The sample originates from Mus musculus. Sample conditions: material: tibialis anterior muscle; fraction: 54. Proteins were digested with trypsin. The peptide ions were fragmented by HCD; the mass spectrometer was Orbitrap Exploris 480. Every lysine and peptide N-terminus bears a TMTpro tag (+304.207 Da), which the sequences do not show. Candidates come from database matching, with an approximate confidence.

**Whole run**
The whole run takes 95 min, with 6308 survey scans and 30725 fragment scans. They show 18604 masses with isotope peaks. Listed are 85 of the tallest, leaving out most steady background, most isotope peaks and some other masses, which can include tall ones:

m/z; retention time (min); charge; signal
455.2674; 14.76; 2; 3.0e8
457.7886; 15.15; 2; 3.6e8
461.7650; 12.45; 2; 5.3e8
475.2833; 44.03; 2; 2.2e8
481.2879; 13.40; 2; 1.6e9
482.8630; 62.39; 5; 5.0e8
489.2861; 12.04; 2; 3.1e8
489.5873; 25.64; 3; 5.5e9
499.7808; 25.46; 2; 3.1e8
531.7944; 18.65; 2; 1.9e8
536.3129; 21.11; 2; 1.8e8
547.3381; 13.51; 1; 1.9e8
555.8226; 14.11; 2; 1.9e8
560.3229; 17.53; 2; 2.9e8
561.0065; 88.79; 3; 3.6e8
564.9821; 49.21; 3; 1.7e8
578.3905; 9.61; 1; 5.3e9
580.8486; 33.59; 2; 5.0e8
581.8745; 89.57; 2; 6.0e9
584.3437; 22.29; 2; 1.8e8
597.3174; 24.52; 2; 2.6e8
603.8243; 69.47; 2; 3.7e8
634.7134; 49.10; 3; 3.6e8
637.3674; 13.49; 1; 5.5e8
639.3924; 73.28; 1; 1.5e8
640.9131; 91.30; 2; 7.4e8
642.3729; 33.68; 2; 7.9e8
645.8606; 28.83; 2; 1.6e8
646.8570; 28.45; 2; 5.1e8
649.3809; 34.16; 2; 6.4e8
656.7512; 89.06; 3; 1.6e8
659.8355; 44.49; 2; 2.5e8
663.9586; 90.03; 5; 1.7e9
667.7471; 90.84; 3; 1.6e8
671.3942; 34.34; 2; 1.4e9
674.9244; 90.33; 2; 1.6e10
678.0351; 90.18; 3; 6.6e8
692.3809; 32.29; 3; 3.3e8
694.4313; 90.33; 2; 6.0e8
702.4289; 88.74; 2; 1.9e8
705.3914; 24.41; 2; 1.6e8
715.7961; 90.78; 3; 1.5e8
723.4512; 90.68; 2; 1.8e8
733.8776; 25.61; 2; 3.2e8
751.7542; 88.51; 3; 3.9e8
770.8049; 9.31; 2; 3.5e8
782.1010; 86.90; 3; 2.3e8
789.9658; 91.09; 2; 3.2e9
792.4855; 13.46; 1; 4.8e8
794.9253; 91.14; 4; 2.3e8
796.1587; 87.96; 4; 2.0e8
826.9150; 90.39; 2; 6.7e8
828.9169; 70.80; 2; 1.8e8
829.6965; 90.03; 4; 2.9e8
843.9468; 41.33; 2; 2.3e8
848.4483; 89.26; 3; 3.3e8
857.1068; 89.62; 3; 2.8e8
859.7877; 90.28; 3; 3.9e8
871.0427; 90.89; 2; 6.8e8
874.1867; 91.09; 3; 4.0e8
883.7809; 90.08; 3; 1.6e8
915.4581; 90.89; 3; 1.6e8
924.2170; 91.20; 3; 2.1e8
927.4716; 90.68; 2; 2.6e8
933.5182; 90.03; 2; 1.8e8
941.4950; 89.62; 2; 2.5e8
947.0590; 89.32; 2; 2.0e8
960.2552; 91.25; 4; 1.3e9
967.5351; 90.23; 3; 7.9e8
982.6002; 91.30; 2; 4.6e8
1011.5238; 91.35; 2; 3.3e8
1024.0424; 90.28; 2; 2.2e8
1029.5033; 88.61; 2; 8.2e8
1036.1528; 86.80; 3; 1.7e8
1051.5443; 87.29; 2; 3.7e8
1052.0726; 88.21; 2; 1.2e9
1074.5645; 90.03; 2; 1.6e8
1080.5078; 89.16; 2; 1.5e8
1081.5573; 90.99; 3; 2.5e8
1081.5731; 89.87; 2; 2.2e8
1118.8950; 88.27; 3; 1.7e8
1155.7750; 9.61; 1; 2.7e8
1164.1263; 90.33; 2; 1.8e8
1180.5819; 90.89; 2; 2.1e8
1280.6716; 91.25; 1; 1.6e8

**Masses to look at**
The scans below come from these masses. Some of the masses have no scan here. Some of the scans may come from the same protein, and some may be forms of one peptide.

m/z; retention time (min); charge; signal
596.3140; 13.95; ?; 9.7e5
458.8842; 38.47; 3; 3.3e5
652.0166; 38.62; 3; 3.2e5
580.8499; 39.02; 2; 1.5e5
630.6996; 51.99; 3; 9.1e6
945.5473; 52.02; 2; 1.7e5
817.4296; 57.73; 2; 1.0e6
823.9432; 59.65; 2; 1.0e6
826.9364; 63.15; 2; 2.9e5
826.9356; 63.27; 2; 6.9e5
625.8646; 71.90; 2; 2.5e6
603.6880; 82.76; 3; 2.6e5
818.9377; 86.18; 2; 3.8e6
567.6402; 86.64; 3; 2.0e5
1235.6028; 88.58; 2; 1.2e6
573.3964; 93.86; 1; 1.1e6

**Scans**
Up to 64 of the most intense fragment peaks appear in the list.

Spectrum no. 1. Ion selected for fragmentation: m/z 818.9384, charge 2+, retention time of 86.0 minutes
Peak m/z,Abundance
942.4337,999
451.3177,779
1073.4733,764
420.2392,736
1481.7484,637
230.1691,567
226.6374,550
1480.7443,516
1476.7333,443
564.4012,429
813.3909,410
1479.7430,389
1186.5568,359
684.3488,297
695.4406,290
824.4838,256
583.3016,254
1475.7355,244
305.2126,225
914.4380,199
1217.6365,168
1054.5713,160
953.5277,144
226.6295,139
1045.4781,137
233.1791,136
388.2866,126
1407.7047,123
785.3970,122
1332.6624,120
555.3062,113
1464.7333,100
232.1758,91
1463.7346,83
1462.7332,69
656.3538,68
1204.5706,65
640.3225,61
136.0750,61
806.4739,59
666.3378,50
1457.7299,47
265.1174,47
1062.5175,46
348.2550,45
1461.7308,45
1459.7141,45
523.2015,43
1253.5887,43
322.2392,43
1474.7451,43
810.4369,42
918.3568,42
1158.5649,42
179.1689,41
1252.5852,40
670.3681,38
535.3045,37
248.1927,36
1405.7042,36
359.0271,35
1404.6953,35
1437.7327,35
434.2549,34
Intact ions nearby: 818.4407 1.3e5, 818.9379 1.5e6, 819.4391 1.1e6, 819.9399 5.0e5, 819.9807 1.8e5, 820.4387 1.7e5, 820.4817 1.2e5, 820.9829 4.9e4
Assigned peaks: 451.3177 is y1 +K, 564.4012 is y2 +L, 695.4406 is y3 +M, 824.4838 is y4 +E, 953.5277 is y5 +E, 1054.5713 is y6 +T, 1217.6365 is y7 +Y, 420.2392 is b1 +D, 583.3016 is b2 +Y, 684.3488 is b3 +T, 813.3909 is b4 +E, 942.4337 is b5 +E, 1073.4733 is b6 +M, 1186.5568 is b7 +L, 806.4739 is y4-H2O, 666.3378 is b3-H2O, 555.3062 is a2, 656.3538 is a3, 785.3970 is a4, 914.4380 is a5, 1045.4781 is a6, 1158.5649 is a7, 265.1174 is int. YT, 523.2015 is int. YTEE, 136.0750 is Imm-Y, 305.2126 is intact tag
Candidate sequences:
#1 DYTEEMLK [99%]

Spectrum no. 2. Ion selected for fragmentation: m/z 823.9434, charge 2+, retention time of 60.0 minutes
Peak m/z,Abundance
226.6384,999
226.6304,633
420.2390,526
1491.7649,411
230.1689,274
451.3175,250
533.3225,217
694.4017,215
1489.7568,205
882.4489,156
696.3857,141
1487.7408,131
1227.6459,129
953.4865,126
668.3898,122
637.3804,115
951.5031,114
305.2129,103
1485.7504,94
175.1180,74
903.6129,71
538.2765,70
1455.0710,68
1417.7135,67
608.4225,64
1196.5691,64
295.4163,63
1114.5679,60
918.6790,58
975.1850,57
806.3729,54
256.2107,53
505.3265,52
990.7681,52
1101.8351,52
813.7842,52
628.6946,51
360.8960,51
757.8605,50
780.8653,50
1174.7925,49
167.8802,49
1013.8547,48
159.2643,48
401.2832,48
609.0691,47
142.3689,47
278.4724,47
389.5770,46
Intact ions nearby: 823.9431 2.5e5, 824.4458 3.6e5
Assigned peaks: 451.3175 is y1 +K, 637.3804 is y3 +GE, 694.4017 is y4 +G, 951.5031 is y7 +EGA, 1114.5679 is y8 +Y, 1227.6459 is y9 +L, 420.2390 is b1 +D, 533.3225 is b2 +L, 696.3857 is b3 +Y, 882.4489 is b5 +EG, 953.4865 is b6 +A, 1196.5691 is b9 +GGE, 505.3265 is a2, 668.3898 is a3, 305.2129 is intact tag
Candidate sequences:
#1 DLYEGAGGEK [99%]

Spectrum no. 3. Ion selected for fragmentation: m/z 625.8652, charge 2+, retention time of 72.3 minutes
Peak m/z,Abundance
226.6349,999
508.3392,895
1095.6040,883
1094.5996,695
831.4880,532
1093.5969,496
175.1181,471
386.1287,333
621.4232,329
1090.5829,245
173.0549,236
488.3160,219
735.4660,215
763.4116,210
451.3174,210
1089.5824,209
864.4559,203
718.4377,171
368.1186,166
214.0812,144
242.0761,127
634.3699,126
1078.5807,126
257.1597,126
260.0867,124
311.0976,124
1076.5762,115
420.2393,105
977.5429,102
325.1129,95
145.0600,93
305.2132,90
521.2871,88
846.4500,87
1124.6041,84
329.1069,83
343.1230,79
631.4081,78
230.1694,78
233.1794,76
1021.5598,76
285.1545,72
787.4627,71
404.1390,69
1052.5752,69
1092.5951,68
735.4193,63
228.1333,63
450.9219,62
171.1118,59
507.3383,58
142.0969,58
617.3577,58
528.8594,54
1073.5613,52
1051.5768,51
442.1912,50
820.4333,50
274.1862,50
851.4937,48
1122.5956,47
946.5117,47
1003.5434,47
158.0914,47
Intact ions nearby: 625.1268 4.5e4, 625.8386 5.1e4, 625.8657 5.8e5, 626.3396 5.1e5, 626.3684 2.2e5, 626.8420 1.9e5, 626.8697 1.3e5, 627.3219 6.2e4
Assigned peaks: 175.1181 is y1 +R, 274.1862 is y2 +V, 488.3160 is y4 +TI, 617.3577 is y5 +E, 831.4880 is y7 +TL, 420.2393 is b1 +D, 521.2871 is b2 +T, 634.3699 is b3 +L, 763.4116 is b4 +E, 864.4559 is b5 +T, 977.5429 is b6 +I, 158.0914 is y1-NH3, 257.1597 is y2-NH3, 846.4500 is b5-H2O, 735.4193 is a4, 305.2132 is intact tag
Candidate sequences:
#1 DTLETIVR [99%]

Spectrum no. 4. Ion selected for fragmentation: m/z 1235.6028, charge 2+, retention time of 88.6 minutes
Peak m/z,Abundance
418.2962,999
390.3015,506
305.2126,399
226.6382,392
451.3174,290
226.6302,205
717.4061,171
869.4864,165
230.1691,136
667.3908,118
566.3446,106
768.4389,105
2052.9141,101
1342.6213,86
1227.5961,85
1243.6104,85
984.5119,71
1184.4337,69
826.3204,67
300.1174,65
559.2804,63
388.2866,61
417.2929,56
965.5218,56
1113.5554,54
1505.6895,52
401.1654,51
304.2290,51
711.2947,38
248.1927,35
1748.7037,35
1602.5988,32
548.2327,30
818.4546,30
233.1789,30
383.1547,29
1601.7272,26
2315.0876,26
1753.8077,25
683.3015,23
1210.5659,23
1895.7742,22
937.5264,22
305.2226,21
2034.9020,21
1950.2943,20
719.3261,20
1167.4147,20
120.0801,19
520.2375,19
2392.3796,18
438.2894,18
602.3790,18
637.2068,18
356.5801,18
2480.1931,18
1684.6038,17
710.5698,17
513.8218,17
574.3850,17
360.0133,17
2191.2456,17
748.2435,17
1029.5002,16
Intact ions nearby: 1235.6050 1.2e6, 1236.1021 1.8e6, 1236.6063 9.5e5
Assigned peaks: 451.3174 is y1 +K, 566.3446 is y2 +D, 667.3908 is y3 +T, 768.4389 is y4 +T, 869.4864 is y5 +T, 984.5119 is y6 +D, 1113.5554 is y7 +E, 1227.5961 is y8 +N, 1342.6213 is y9 +D, 1505.6895 is y10 +Y, 1753.8077 is y12 +TF, 2052.9141 is y15 +PSD, 418.2962 is b1 +I, 602.3790 is b3 +PS, 717.4061 is b4 +D, 818.4546 is b5 +T, 965.5218 is b6 +F, 1243.6104 is b8 +YD, 1601.7272 is b11 +NED, 1210.5659 is y8-NH3, 2034.9020 is y15-H2O, 390.3015 is a1, 574.3850 is a3, 937.5264 is a6, 300.1174 is int. PSD, 401.1654 is int. PSDT, 548.2327 is int. PSDTF, 711.2947 is int. PSDTFY, 120.0801 is Imm-F, 305.2126 is intact tag
Candidate sequences:
#1 IPSDTFYDNEDTTTDK [99%]

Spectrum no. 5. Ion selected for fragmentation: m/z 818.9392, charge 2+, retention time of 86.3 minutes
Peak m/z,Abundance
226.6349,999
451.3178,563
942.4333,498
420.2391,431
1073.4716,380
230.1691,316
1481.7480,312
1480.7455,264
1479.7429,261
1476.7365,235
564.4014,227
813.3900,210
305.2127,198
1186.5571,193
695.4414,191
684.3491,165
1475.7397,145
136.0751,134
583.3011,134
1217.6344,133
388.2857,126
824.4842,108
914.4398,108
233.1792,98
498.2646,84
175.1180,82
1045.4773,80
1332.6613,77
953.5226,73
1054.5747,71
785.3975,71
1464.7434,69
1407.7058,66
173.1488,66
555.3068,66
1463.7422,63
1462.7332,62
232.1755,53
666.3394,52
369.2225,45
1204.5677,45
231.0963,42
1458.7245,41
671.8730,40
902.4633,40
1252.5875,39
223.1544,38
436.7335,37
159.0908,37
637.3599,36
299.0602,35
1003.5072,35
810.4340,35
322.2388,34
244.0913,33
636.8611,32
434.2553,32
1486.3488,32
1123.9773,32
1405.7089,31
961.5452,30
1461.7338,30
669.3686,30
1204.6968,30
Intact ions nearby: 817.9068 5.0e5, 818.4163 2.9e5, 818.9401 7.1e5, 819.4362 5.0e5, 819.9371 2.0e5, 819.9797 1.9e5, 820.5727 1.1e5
Same precursor as scan 1 and at about the same time. Shared peaks include that scan's b7, y1, y2, y3, y4, y5, y6 and y7.
Assigned peaks: 451.3178 is y1 +K, 564.4014 is y2 +L, 695.4414 is y3 +M, 824.4842 is y4 +E, 953.5226 is y5 +E, 1054.5747 is y6 +T, 1217.6344 is y7 +Y, 420.2391 is b1 +D, 583.3011 is b2 +Y, 684.3491 is b3 +T, 813.3900 is b4 +E, 942.4333 is b5 +E, 1073.4716 is b6 +M, 1186.5571 is b7 +L, 666.3394 is b3-H2O, 555.3068 is a2, 785.3975 is a4, 914.4398 is a5, 1045.4773 is a6, 231.0963 is int. TE, 136.0751 is Imm-Y, 305.2127 is intact tag
Candidate sequences:
#1 DYTEEMLK [99%]

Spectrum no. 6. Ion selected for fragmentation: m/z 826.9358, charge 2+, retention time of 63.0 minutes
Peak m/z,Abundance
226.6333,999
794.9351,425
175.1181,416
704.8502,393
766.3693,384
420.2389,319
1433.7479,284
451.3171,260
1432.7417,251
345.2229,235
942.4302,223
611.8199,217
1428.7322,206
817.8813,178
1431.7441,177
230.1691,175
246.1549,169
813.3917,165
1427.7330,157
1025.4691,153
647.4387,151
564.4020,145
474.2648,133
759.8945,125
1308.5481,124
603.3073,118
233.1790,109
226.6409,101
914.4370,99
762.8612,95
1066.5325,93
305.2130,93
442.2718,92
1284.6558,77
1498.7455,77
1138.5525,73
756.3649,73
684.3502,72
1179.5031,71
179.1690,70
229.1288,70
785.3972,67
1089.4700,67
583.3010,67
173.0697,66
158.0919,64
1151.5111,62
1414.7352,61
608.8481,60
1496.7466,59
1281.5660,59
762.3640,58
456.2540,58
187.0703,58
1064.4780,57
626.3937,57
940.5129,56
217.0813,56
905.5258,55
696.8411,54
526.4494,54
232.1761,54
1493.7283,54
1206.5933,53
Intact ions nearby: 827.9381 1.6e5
Against scan 5, the neutral mass is about 15.99 Da heavier. Recurring here: that scan's b1, b2, b3, b4, b5, y1 and y2. Shifted by that mass: that scan's b6 to 1089.4700.
Assigned peaks: 451.3171 is y1 +K, 564.4020 is y2 +L, 420.2389 is b1 +D, 583.3010 is b2 +Y, 684.3502 is b3 +T, 813.3917 is b4 +E, 942.4302 is b5 +E, 1089.4700 is b6 +M[Oxidation], 647.4387 is y3-CH4SO, 905.5258 is y5-CH4SO, 1025.4691 is b6-CH4SO, 1138.5525 is b7-CH4SO, 785.3972 is a4, 914.4370 is a5, 794.9351 is p-CH4SO 2+, 305.2130 is intact tag
Candidate sequences:
#1 DYTEEM[Oxidation]LK [90%]

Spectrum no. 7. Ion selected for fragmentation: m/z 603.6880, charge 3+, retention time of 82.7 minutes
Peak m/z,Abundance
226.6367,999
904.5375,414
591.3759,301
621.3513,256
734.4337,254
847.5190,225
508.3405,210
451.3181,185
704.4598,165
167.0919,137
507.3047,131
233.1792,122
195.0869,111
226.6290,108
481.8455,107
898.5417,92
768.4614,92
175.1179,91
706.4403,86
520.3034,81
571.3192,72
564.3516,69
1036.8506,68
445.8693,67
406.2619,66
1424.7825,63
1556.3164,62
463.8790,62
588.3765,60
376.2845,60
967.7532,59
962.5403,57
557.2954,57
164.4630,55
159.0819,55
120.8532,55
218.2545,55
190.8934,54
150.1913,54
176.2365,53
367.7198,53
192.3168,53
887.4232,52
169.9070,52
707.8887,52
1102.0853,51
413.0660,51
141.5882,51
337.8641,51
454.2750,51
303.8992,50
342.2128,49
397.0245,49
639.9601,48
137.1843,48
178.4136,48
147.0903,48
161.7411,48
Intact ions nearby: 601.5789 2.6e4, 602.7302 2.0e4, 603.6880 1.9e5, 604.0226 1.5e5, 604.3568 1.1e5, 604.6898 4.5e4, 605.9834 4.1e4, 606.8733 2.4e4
Assigned peaks: 451.3181 is y1 +K, 508.3405 is y2 +G, 768.4614 is y4 +LM[Oxidation], 962.5403 is y6 +GH, 406.2619 is b1 +T, 520.3034 is b2 +N, 621.3513 is b3 +T, 734.4337 is b4 +L, 847.5190 is b5 +L, 904.5375 is b6 +G, 591.3759 is y3-CH4SO, 704.4598 is y4-CH4SO, 898.5417 is y6-CH4SO, 706.4403 is a4
Candidate sequences:
#1 TNTLLGHLM[Oxidation]GK [99%]

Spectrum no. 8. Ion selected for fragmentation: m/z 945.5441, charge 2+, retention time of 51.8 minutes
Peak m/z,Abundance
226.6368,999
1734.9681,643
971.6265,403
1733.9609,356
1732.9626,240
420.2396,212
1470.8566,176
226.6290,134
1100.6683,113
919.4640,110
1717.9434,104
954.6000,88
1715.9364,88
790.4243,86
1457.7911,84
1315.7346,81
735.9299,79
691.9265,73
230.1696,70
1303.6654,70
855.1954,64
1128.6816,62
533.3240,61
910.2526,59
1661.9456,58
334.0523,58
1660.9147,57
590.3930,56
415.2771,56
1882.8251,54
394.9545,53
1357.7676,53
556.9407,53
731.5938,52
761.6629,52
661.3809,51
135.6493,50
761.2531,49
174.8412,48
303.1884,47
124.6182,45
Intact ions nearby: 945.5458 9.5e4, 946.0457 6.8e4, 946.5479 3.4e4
Assigned peaks: 971.6265 is y6, 1100.6683 is y7 +E, 1357.7676 is y9 +QE, 1470.8566 is y10 +L, 735.9299 is y10 2+, 420.2396 is b1 +D, 533.3240 is b2 +L, 661.3809 is b3 +Q, 790.4243 is b4 +E, 919.4640 is b5 +E, 590.3930 is y2-NH3, 954.6000 is y6-NH3
Candidate sequences:
#1 DLQEEPAPVRK [99%]

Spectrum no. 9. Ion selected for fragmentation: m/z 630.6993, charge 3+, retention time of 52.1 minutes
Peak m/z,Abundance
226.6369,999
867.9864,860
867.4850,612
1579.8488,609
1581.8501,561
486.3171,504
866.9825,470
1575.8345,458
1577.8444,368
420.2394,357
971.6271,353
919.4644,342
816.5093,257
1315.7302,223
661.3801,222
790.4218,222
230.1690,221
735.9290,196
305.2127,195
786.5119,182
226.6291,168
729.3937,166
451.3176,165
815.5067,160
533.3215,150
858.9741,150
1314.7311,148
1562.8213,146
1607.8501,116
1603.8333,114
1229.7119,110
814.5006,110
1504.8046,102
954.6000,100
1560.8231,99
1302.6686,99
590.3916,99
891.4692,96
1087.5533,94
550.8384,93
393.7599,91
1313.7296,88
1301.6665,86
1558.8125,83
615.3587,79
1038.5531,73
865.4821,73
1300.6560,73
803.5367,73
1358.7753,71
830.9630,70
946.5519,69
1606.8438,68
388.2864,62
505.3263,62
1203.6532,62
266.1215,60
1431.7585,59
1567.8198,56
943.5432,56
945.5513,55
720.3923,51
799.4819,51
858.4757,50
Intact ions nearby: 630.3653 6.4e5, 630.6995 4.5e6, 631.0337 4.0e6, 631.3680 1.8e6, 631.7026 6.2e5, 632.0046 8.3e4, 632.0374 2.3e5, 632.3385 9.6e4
Same neutral mass as scan 8, in a different charge state and at about the same time. The peaks in common include scan 8's b1, b2, b3, b4, b5, y6 and y10 2+.
Assigned peaks: 451.3176 is y1 +K, 803.5367 is y4 +PVR, 971.6271 is y6 +PA, 486.3171 is y6 2+, 550.8384 is y7 2+ +E, 1229.7119 is y8 +E, 615.3587 is y8 2+, 735.9290 is y10 2+ +LQ, 420.2394 is b1 +D, 533.3215 is b2 +L, 661.3801 is b3 +Q, 790.4218 is b4 +E, 919.4644 is b5 +E, 1087.5533 is b7 +PA, 720.3923 is b10 2+ +PVR, 590.3916 is y2-NH3, 786.5119 is y4-NH3, 393.7599 is y4-NH3 2+, 954.6000 is y6-NH3, 505.3263 is a2, 891.4692 is a5, 945.5513 is p 2+, 305.2127 is intact tag
Candidate sequences:
#1 DLQEEPAPVRK [99%]

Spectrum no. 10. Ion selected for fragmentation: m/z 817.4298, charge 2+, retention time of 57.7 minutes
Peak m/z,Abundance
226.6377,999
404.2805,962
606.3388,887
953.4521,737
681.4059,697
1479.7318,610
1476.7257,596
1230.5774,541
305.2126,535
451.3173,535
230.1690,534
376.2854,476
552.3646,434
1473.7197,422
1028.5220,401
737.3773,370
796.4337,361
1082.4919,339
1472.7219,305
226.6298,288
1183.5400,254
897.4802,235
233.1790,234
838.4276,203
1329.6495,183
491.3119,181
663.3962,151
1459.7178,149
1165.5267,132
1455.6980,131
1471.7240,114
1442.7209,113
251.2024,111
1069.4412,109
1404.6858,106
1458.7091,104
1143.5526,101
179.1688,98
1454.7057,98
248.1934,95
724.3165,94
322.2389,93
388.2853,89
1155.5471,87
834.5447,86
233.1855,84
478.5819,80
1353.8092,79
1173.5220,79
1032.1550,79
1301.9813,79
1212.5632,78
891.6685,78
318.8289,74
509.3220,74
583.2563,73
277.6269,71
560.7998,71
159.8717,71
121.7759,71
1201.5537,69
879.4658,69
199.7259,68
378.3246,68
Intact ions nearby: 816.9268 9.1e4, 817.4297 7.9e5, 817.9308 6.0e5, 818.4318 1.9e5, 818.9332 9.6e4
Assigned peaks: 451.3173 is y1 +K, 552.3646 is y2 +T, 681.4059 is y3 +E, 796.4337 is y4 +D, 897.4802 is y5 +T, 1028.5220 is y6 +M, 1143.5526 is y7 +D, 1230.5774 is y8 +S, 404.2805 is b1 +V, 491.3119 is b2 +S, 606.3388 is b3 +D, 737.3773 is b4 +M, 838.4276 is b5 +T, 953.4521 is b6 +D, 1082.4919 is b7 +E, 1183.5400 is b8 +T, 663.3962 is y3-H2O, 879.4658 is y5-H2O, 1212.5632 is y8-H2O, 1165.5267 is b8-H2O, 376.2854 is a1, 1155.5471 is a8, 305.2126 is intact tag
Candidate sequences:
#1 VSDMTDETK [99%]

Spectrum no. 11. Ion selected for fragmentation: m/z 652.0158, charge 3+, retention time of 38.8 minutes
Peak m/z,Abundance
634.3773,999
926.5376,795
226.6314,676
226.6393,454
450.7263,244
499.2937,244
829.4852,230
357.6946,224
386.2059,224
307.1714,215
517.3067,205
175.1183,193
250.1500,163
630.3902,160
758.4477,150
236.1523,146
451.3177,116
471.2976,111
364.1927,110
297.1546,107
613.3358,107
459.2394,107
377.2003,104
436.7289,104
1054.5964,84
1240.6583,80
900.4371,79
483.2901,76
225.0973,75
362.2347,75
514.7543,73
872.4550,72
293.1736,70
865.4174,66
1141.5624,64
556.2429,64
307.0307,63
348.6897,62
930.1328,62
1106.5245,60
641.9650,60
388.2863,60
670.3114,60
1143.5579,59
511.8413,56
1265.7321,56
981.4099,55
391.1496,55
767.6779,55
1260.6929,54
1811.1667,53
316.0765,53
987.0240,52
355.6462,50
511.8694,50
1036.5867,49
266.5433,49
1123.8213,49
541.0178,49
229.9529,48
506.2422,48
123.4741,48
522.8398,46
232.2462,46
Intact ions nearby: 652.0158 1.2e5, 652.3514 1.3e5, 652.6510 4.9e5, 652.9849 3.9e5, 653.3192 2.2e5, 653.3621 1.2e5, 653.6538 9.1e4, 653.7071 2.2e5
Assigned peaks: 175.1183 is y1 +R, 517.3067 is y5, 630.3902 is y6 +L, 758.4477 is y7 +Q, 829.4852 is y8 +A, 926.5376 is y9 +P, 1054.5964 is y10 +Q, 1240.6583 is y12 +GE, 362.2347 is b1 +G, 499.2937 is b2 +H, 250.1500 is b2 2+, 613.3358 is b3 +N, 307.1714 is b3 2+, 357.6946 is b4 2+ +T, 386.2059 is b5 2+ +G, 900.4371 is b6 +E, 450.7263 is b6 2+, 514.7543 is b7 2+ +Q, 1036.5867 is y10-H2O, 348.6897 is b4-H2O 2+, 377.2003 is b5-H2O 2+, 506.2422 is b7-NH3 2+, 471.2976 is a2, 872.4550 is a6, 297.1546 is int. QPA
Candidate sequences:
#1 GHNTGEQPAQLGLATR [99%]

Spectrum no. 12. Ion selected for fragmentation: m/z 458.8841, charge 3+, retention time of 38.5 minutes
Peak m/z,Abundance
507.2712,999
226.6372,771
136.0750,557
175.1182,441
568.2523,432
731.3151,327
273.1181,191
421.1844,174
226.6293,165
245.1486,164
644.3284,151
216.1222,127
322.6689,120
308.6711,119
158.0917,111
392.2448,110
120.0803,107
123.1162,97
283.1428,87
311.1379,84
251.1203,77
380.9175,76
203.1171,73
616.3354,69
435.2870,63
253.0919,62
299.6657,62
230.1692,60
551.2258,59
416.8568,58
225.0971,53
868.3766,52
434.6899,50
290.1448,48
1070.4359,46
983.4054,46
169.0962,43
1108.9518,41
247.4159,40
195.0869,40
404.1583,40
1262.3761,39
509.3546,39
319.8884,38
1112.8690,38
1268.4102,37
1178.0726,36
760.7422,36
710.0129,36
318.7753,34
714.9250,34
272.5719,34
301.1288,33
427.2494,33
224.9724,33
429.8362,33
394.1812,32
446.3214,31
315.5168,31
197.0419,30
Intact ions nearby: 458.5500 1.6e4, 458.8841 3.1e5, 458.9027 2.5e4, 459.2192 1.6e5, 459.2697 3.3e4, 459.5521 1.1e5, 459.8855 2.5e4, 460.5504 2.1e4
Assigned peaks: 175.1182 is y1 +R, 290.1448 is y2 +D, 421.1844 is y3 +M, 568.2523 is y4 +F, 731.3151 is y5 +Y, 868.3766 is y6 +H, 434.6899 is y6 2+, 983.4054 is y7 +D, 392.2448 is b1 +S, 507.2712 is b2 +D, 644.3284 is b3 +H, 322.6689 is b3 2+, 158.0917 is y1-NH3, 273.1181 is y2-NH3, 404.1583 is y3-NH3, 551.2258 is y4-NH3, 616.3354 is a3, 225.0971 is int. DH-CO, 253.0919 is int. DH, 283.1428 is int. YF-CO, 301.1288 is int. HY, 311.1379 is int. YF, 120.0803 is Imm-F, 136.0750 is Imm-Y
Candidate sequences:
#1 SDHYFMDR [99%]

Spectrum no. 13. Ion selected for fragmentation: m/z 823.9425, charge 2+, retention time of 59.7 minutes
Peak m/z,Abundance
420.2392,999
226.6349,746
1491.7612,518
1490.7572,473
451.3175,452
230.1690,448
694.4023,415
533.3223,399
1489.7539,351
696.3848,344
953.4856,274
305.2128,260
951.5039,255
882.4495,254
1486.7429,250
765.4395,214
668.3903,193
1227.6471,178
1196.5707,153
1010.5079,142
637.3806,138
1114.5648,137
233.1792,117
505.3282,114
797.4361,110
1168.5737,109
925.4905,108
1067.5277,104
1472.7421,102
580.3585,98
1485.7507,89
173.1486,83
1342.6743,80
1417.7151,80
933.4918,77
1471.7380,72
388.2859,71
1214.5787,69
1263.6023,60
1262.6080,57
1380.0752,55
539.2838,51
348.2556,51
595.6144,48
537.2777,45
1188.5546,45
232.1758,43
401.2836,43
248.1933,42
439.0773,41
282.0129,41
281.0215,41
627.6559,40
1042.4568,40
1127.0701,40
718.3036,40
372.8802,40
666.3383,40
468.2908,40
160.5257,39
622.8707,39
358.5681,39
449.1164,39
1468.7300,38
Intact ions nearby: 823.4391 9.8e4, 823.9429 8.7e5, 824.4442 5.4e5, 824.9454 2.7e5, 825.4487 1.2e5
The same precursor as scan 2 and at about the same time. Recurring here: scan 2's b6, b9, y1, y3, y4, y7, y8 and y9.
Assigned peaks: 451.3175 is y1 +K, 580.3585 is y2 +E, 637.3806 is y3 +G, 694.4023 is y4 +G, 765.4395 is y5 +A, 951.5039 is y7 +EG, 1114.5648 is y8 +Y, 1227.6471 is y9 +L, 420.2392 is b1 +D, 533.3223 is b2 +L, 696.3848 is b3 +Y, 882.4495 is b5 +EG, 953.4856 is b6 +A, 1010.5079 is b7 +G, 1067.5277 is b8 +G, 1196.5707 is b9 +E, 933.4918 is y7-H2O, 505.3282 is a2, 668.3903 is a3, 925.4905 is a6, 1168.5737 is a9, 305.2128 is intact tag
Candidate sequences:
#1 DLYEGAGGEK [99%]

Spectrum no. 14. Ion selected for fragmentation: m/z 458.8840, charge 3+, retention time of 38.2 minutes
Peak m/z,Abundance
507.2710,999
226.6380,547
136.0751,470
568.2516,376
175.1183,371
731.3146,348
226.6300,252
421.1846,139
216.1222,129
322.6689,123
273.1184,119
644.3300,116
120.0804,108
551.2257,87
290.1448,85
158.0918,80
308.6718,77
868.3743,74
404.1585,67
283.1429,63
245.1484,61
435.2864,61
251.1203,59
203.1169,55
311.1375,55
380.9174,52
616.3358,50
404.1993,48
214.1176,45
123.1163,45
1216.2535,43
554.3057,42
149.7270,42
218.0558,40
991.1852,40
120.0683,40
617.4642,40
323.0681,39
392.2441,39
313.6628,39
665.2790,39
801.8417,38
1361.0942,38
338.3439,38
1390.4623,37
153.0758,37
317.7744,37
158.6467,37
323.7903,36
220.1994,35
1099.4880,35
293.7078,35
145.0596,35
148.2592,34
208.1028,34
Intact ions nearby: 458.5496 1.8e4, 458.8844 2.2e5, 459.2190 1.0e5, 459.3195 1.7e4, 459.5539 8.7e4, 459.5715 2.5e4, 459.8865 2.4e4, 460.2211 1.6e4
Same precursor as scan 12 and at about the same time. The peaks in common include that scan's b3, b3 2+, y1, y2, y3, y4, y5 and y6.
Assigned peaks: 175.1183 is y1 +R, 290.1448 is y2 +D, 421.1846 is y3 +M, 568.2516 is y4 +F, 731.3146 is y5 +Y, 868.3743 is y6 +H, 392.2441 is b1 +S, 507.2710 is b2 +D, 644.3300 is b3 +H, 322.6689 is b3 2+, 404.1993 is b4 2+ +Y, 158.0918 is y1-NH3, 273.1184 is y2-NH3, 404.1585 is y3-NH3, 551.2257 is y4-NH3, 313.6628 is b3-H2O 2+, 616.3358 is a3, 283.1429 is int. YF-CO, 311.1375 is int. YF, 120.0804 is Imm-F, 136.0751 is Imm-Y
Candidate sequences:
#1 SDHYFMDR [99%]

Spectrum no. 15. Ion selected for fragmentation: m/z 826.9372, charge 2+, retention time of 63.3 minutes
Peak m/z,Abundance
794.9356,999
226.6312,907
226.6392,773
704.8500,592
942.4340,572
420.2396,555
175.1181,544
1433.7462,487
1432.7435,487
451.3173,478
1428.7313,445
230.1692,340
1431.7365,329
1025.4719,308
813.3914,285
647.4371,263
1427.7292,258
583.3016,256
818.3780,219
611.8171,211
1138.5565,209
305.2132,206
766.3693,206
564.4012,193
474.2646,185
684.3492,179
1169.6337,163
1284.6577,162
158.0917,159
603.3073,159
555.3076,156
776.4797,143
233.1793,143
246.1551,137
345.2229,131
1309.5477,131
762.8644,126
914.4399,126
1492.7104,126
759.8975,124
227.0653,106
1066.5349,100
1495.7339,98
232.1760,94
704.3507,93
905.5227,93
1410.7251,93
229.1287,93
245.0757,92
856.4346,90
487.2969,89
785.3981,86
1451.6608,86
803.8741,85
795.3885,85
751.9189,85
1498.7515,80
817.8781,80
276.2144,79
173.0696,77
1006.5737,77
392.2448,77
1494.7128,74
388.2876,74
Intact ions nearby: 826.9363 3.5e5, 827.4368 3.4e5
Same precursor as scan 6 and at about the same time. Recurring here: that scan's b1, b2, b3, b4, b5, y1 and y2.
Assigned peaks: 451.3173 is y1 +K, 564.4012 is y2 +L, 420.2396 is b1 +D, 583.3016 is b2 +Y, 684.3492 is b3 +T, 813.3914 is b4 +E, 942.4340 is b5 +E, 647.4371 is y3-CH4SO, 776.4797 is y4-CH4SO, 905.5227 is y5-CH4SO, 1006.5737 is y6-CH4SO, 1169.6337 is y7-CH4SO, 795.3885 is b4-H2O, 1025.4719 is b6-CH4SO, 1138.5565 is b7-CH4SO, 392.2448 is a1, 555.3076 is a2, 785.3981 is a4, 914.4399 is a5, 794.9356 is p-CH4SO 2+, 305.2132 is intact tag
Candidate sequences:
#1 DYTEEM[Oxidation]LK [99%]

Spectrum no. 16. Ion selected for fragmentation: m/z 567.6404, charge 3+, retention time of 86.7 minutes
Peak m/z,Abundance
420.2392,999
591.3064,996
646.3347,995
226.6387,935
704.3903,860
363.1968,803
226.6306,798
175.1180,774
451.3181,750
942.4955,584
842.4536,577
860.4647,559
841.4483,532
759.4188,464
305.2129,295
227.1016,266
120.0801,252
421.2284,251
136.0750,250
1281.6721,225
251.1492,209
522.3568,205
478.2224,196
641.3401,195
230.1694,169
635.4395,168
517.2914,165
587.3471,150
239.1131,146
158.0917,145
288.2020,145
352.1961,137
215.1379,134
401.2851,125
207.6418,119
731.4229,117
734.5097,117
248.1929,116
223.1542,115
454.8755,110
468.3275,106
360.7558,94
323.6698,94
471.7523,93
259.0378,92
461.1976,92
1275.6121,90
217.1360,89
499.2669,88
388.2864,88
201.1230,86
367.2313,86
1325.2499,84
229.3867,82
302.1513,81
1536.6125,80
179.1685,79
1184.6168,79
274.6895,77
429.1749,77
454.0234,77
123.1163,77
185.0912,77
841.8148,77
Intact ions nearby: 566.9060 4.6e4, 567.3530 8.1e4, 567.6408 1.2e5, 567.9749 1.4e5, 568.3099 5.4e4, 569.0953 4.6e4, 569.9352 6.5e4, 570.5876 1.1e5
Assigned peaks: 175.1180 is y1 +R, 363.1968 is y3 +ST, 478.2224 is y4 +D, 591.3064 is y5 +I, 704.3903 is y6 +L, 841.4483 is y7 +H, 421.2284 is y7 2+, 942.4955 is y8 +T, 471.7523 is y8 2+, 1184.6168 is y10 +EI, 1281.6721 is y11 +P, 641.3401 is y11 2+, 420.2392 is b1 +D, 517.2914 is b2 +P, 646.3347 is b3 +E, 759.4188 is b4 +I, 860.4647 is b5 +T, 499.2669 is b6 2+ +H, 158.0917 is y1-NH3, 461.1976 is y4-NH3, 842.4536 is b5-H2O, 731.4229 is a4, 215.1379 is int. IT, 223.1542 is int. HL-CO, 227.1016 is int. PE, 239.1131 is int. TH, 251.1492 is int. HL, 352.1961 is int. ITH, 305.2129 is intact tag
Candidate sequences:
#1 DPEITHLIDSTR [99%]

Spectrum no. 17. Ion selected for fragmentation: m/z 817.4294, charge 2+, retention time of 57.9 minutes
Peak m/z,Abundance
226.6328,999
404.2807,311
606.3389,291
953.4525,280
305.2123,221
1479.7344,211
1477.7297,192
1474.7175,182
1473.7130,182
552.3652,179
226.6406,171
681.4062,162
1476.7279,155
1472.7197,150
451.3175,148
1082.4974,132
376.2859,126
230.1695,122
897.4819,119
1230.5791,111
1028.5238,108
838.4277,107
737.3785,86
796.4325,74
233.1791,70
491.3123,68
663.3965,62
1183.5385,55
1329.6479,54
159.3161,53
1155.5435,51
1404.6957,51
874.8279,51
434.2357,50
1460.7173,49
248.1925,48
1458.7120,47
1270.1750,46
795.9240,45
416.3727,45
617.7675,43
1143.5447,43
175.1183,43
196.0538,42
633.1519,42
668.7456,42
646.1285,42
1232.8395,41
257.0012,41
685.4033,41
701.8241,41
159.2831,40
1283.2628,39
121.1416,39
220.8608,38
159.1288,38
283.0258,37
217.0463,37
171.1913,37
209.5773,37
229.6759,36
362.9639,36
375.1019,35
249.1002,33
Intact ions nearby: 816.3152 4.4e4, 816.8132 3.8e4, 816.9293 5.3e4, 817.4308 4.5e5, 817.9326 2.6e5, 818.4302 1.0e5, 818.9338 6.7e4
The same precursor as scan 10 and at about the same time. The peaks in common include scan 10's y1, y2, y3, y4, y5, y6, y7 and y8.
Assigned peaks: 451.3175 is y1 +K, 552.3652 is y2 +T, 681.4062 is y3 +E, 796.4325 is y4 +D, 897.4819 is y5 +T, 1028.5238 is y6 +M, 1143.5447 is y7 +D, 1230.5791 is y8 +S, 404.2807 is b1 +V, 491.3123 is b2 +S, 606.3389 is b3 +D, 737.3785 is b4 +M, 838.4277 is b5 +T, 953.4525 is b6 +D, 1082.4974 is b7 +E, 1183.5385 is b8 +T, 663.3965 is y3-H2O, 376.2859 is a1, 1155.5435 is a8, 305.2123 is intact tag
Candidate sequences:
#1 VSDMTDETK [99%]

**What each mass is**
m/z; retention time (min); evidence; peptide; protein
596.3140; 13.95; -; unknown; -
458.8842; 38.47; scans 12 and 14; SDHYFMDR; Lrpprc
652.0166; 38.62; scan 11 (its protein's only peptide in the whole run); GHNTGEQPAQLGLATR; Lpin1 (rests on one peptide)
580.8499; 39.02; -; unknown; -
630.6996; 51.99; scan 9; DLQEEPAPVRK; Lrpprc
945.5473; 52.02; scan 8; DLQEEPAPVRK; Lrpprc
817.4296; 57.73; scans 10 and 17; VSDMTDETK; Cmya5
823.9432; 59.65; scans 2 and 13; DLYEGAGGEK; Cmya5
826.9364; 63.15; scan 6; DYTEEM[Oxidation]LK; Cmya5
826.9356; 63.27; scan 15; DYTEEM[Oxidation]LK; Cmya5
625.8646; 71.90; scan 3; DTLETIVR; Cmya5
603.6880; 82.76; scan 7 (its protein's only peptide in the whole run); TNTLLGHLM[Oxidation]GK; Lama5 (rests on one peptide)
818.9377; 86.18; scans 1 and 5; DYTEEMLK; Cmya5
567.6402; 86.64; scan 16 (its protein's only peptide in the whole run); DPEITHLIDSTR; Cpm (rests on one peptide)
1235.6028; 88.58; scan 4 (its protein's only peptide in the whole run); IPSDTFYDNEDTTTDK; Dag1 (rests on one peptide)
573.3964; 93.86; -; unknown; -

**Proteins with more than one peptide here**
- Scans 1, 2, 3, 5, 6, 10, 13, 15 and 17: 4 peptides of Cardiomyopathy-associated protein 5 (Cmya5, E9QLJ0). These scans cover residues 2414-2422, 2469-2476, 2810-2819 and 3244-3251 of its 3676 residues.
- Scans 8, 9, 12 and 14: 2 peptides of Leucine-rich PPR motif-containing protein, mitochondrial (Lrpprc, Q6PB66). These scans cover residues 67-77 and 295-302 of its 1392 residues.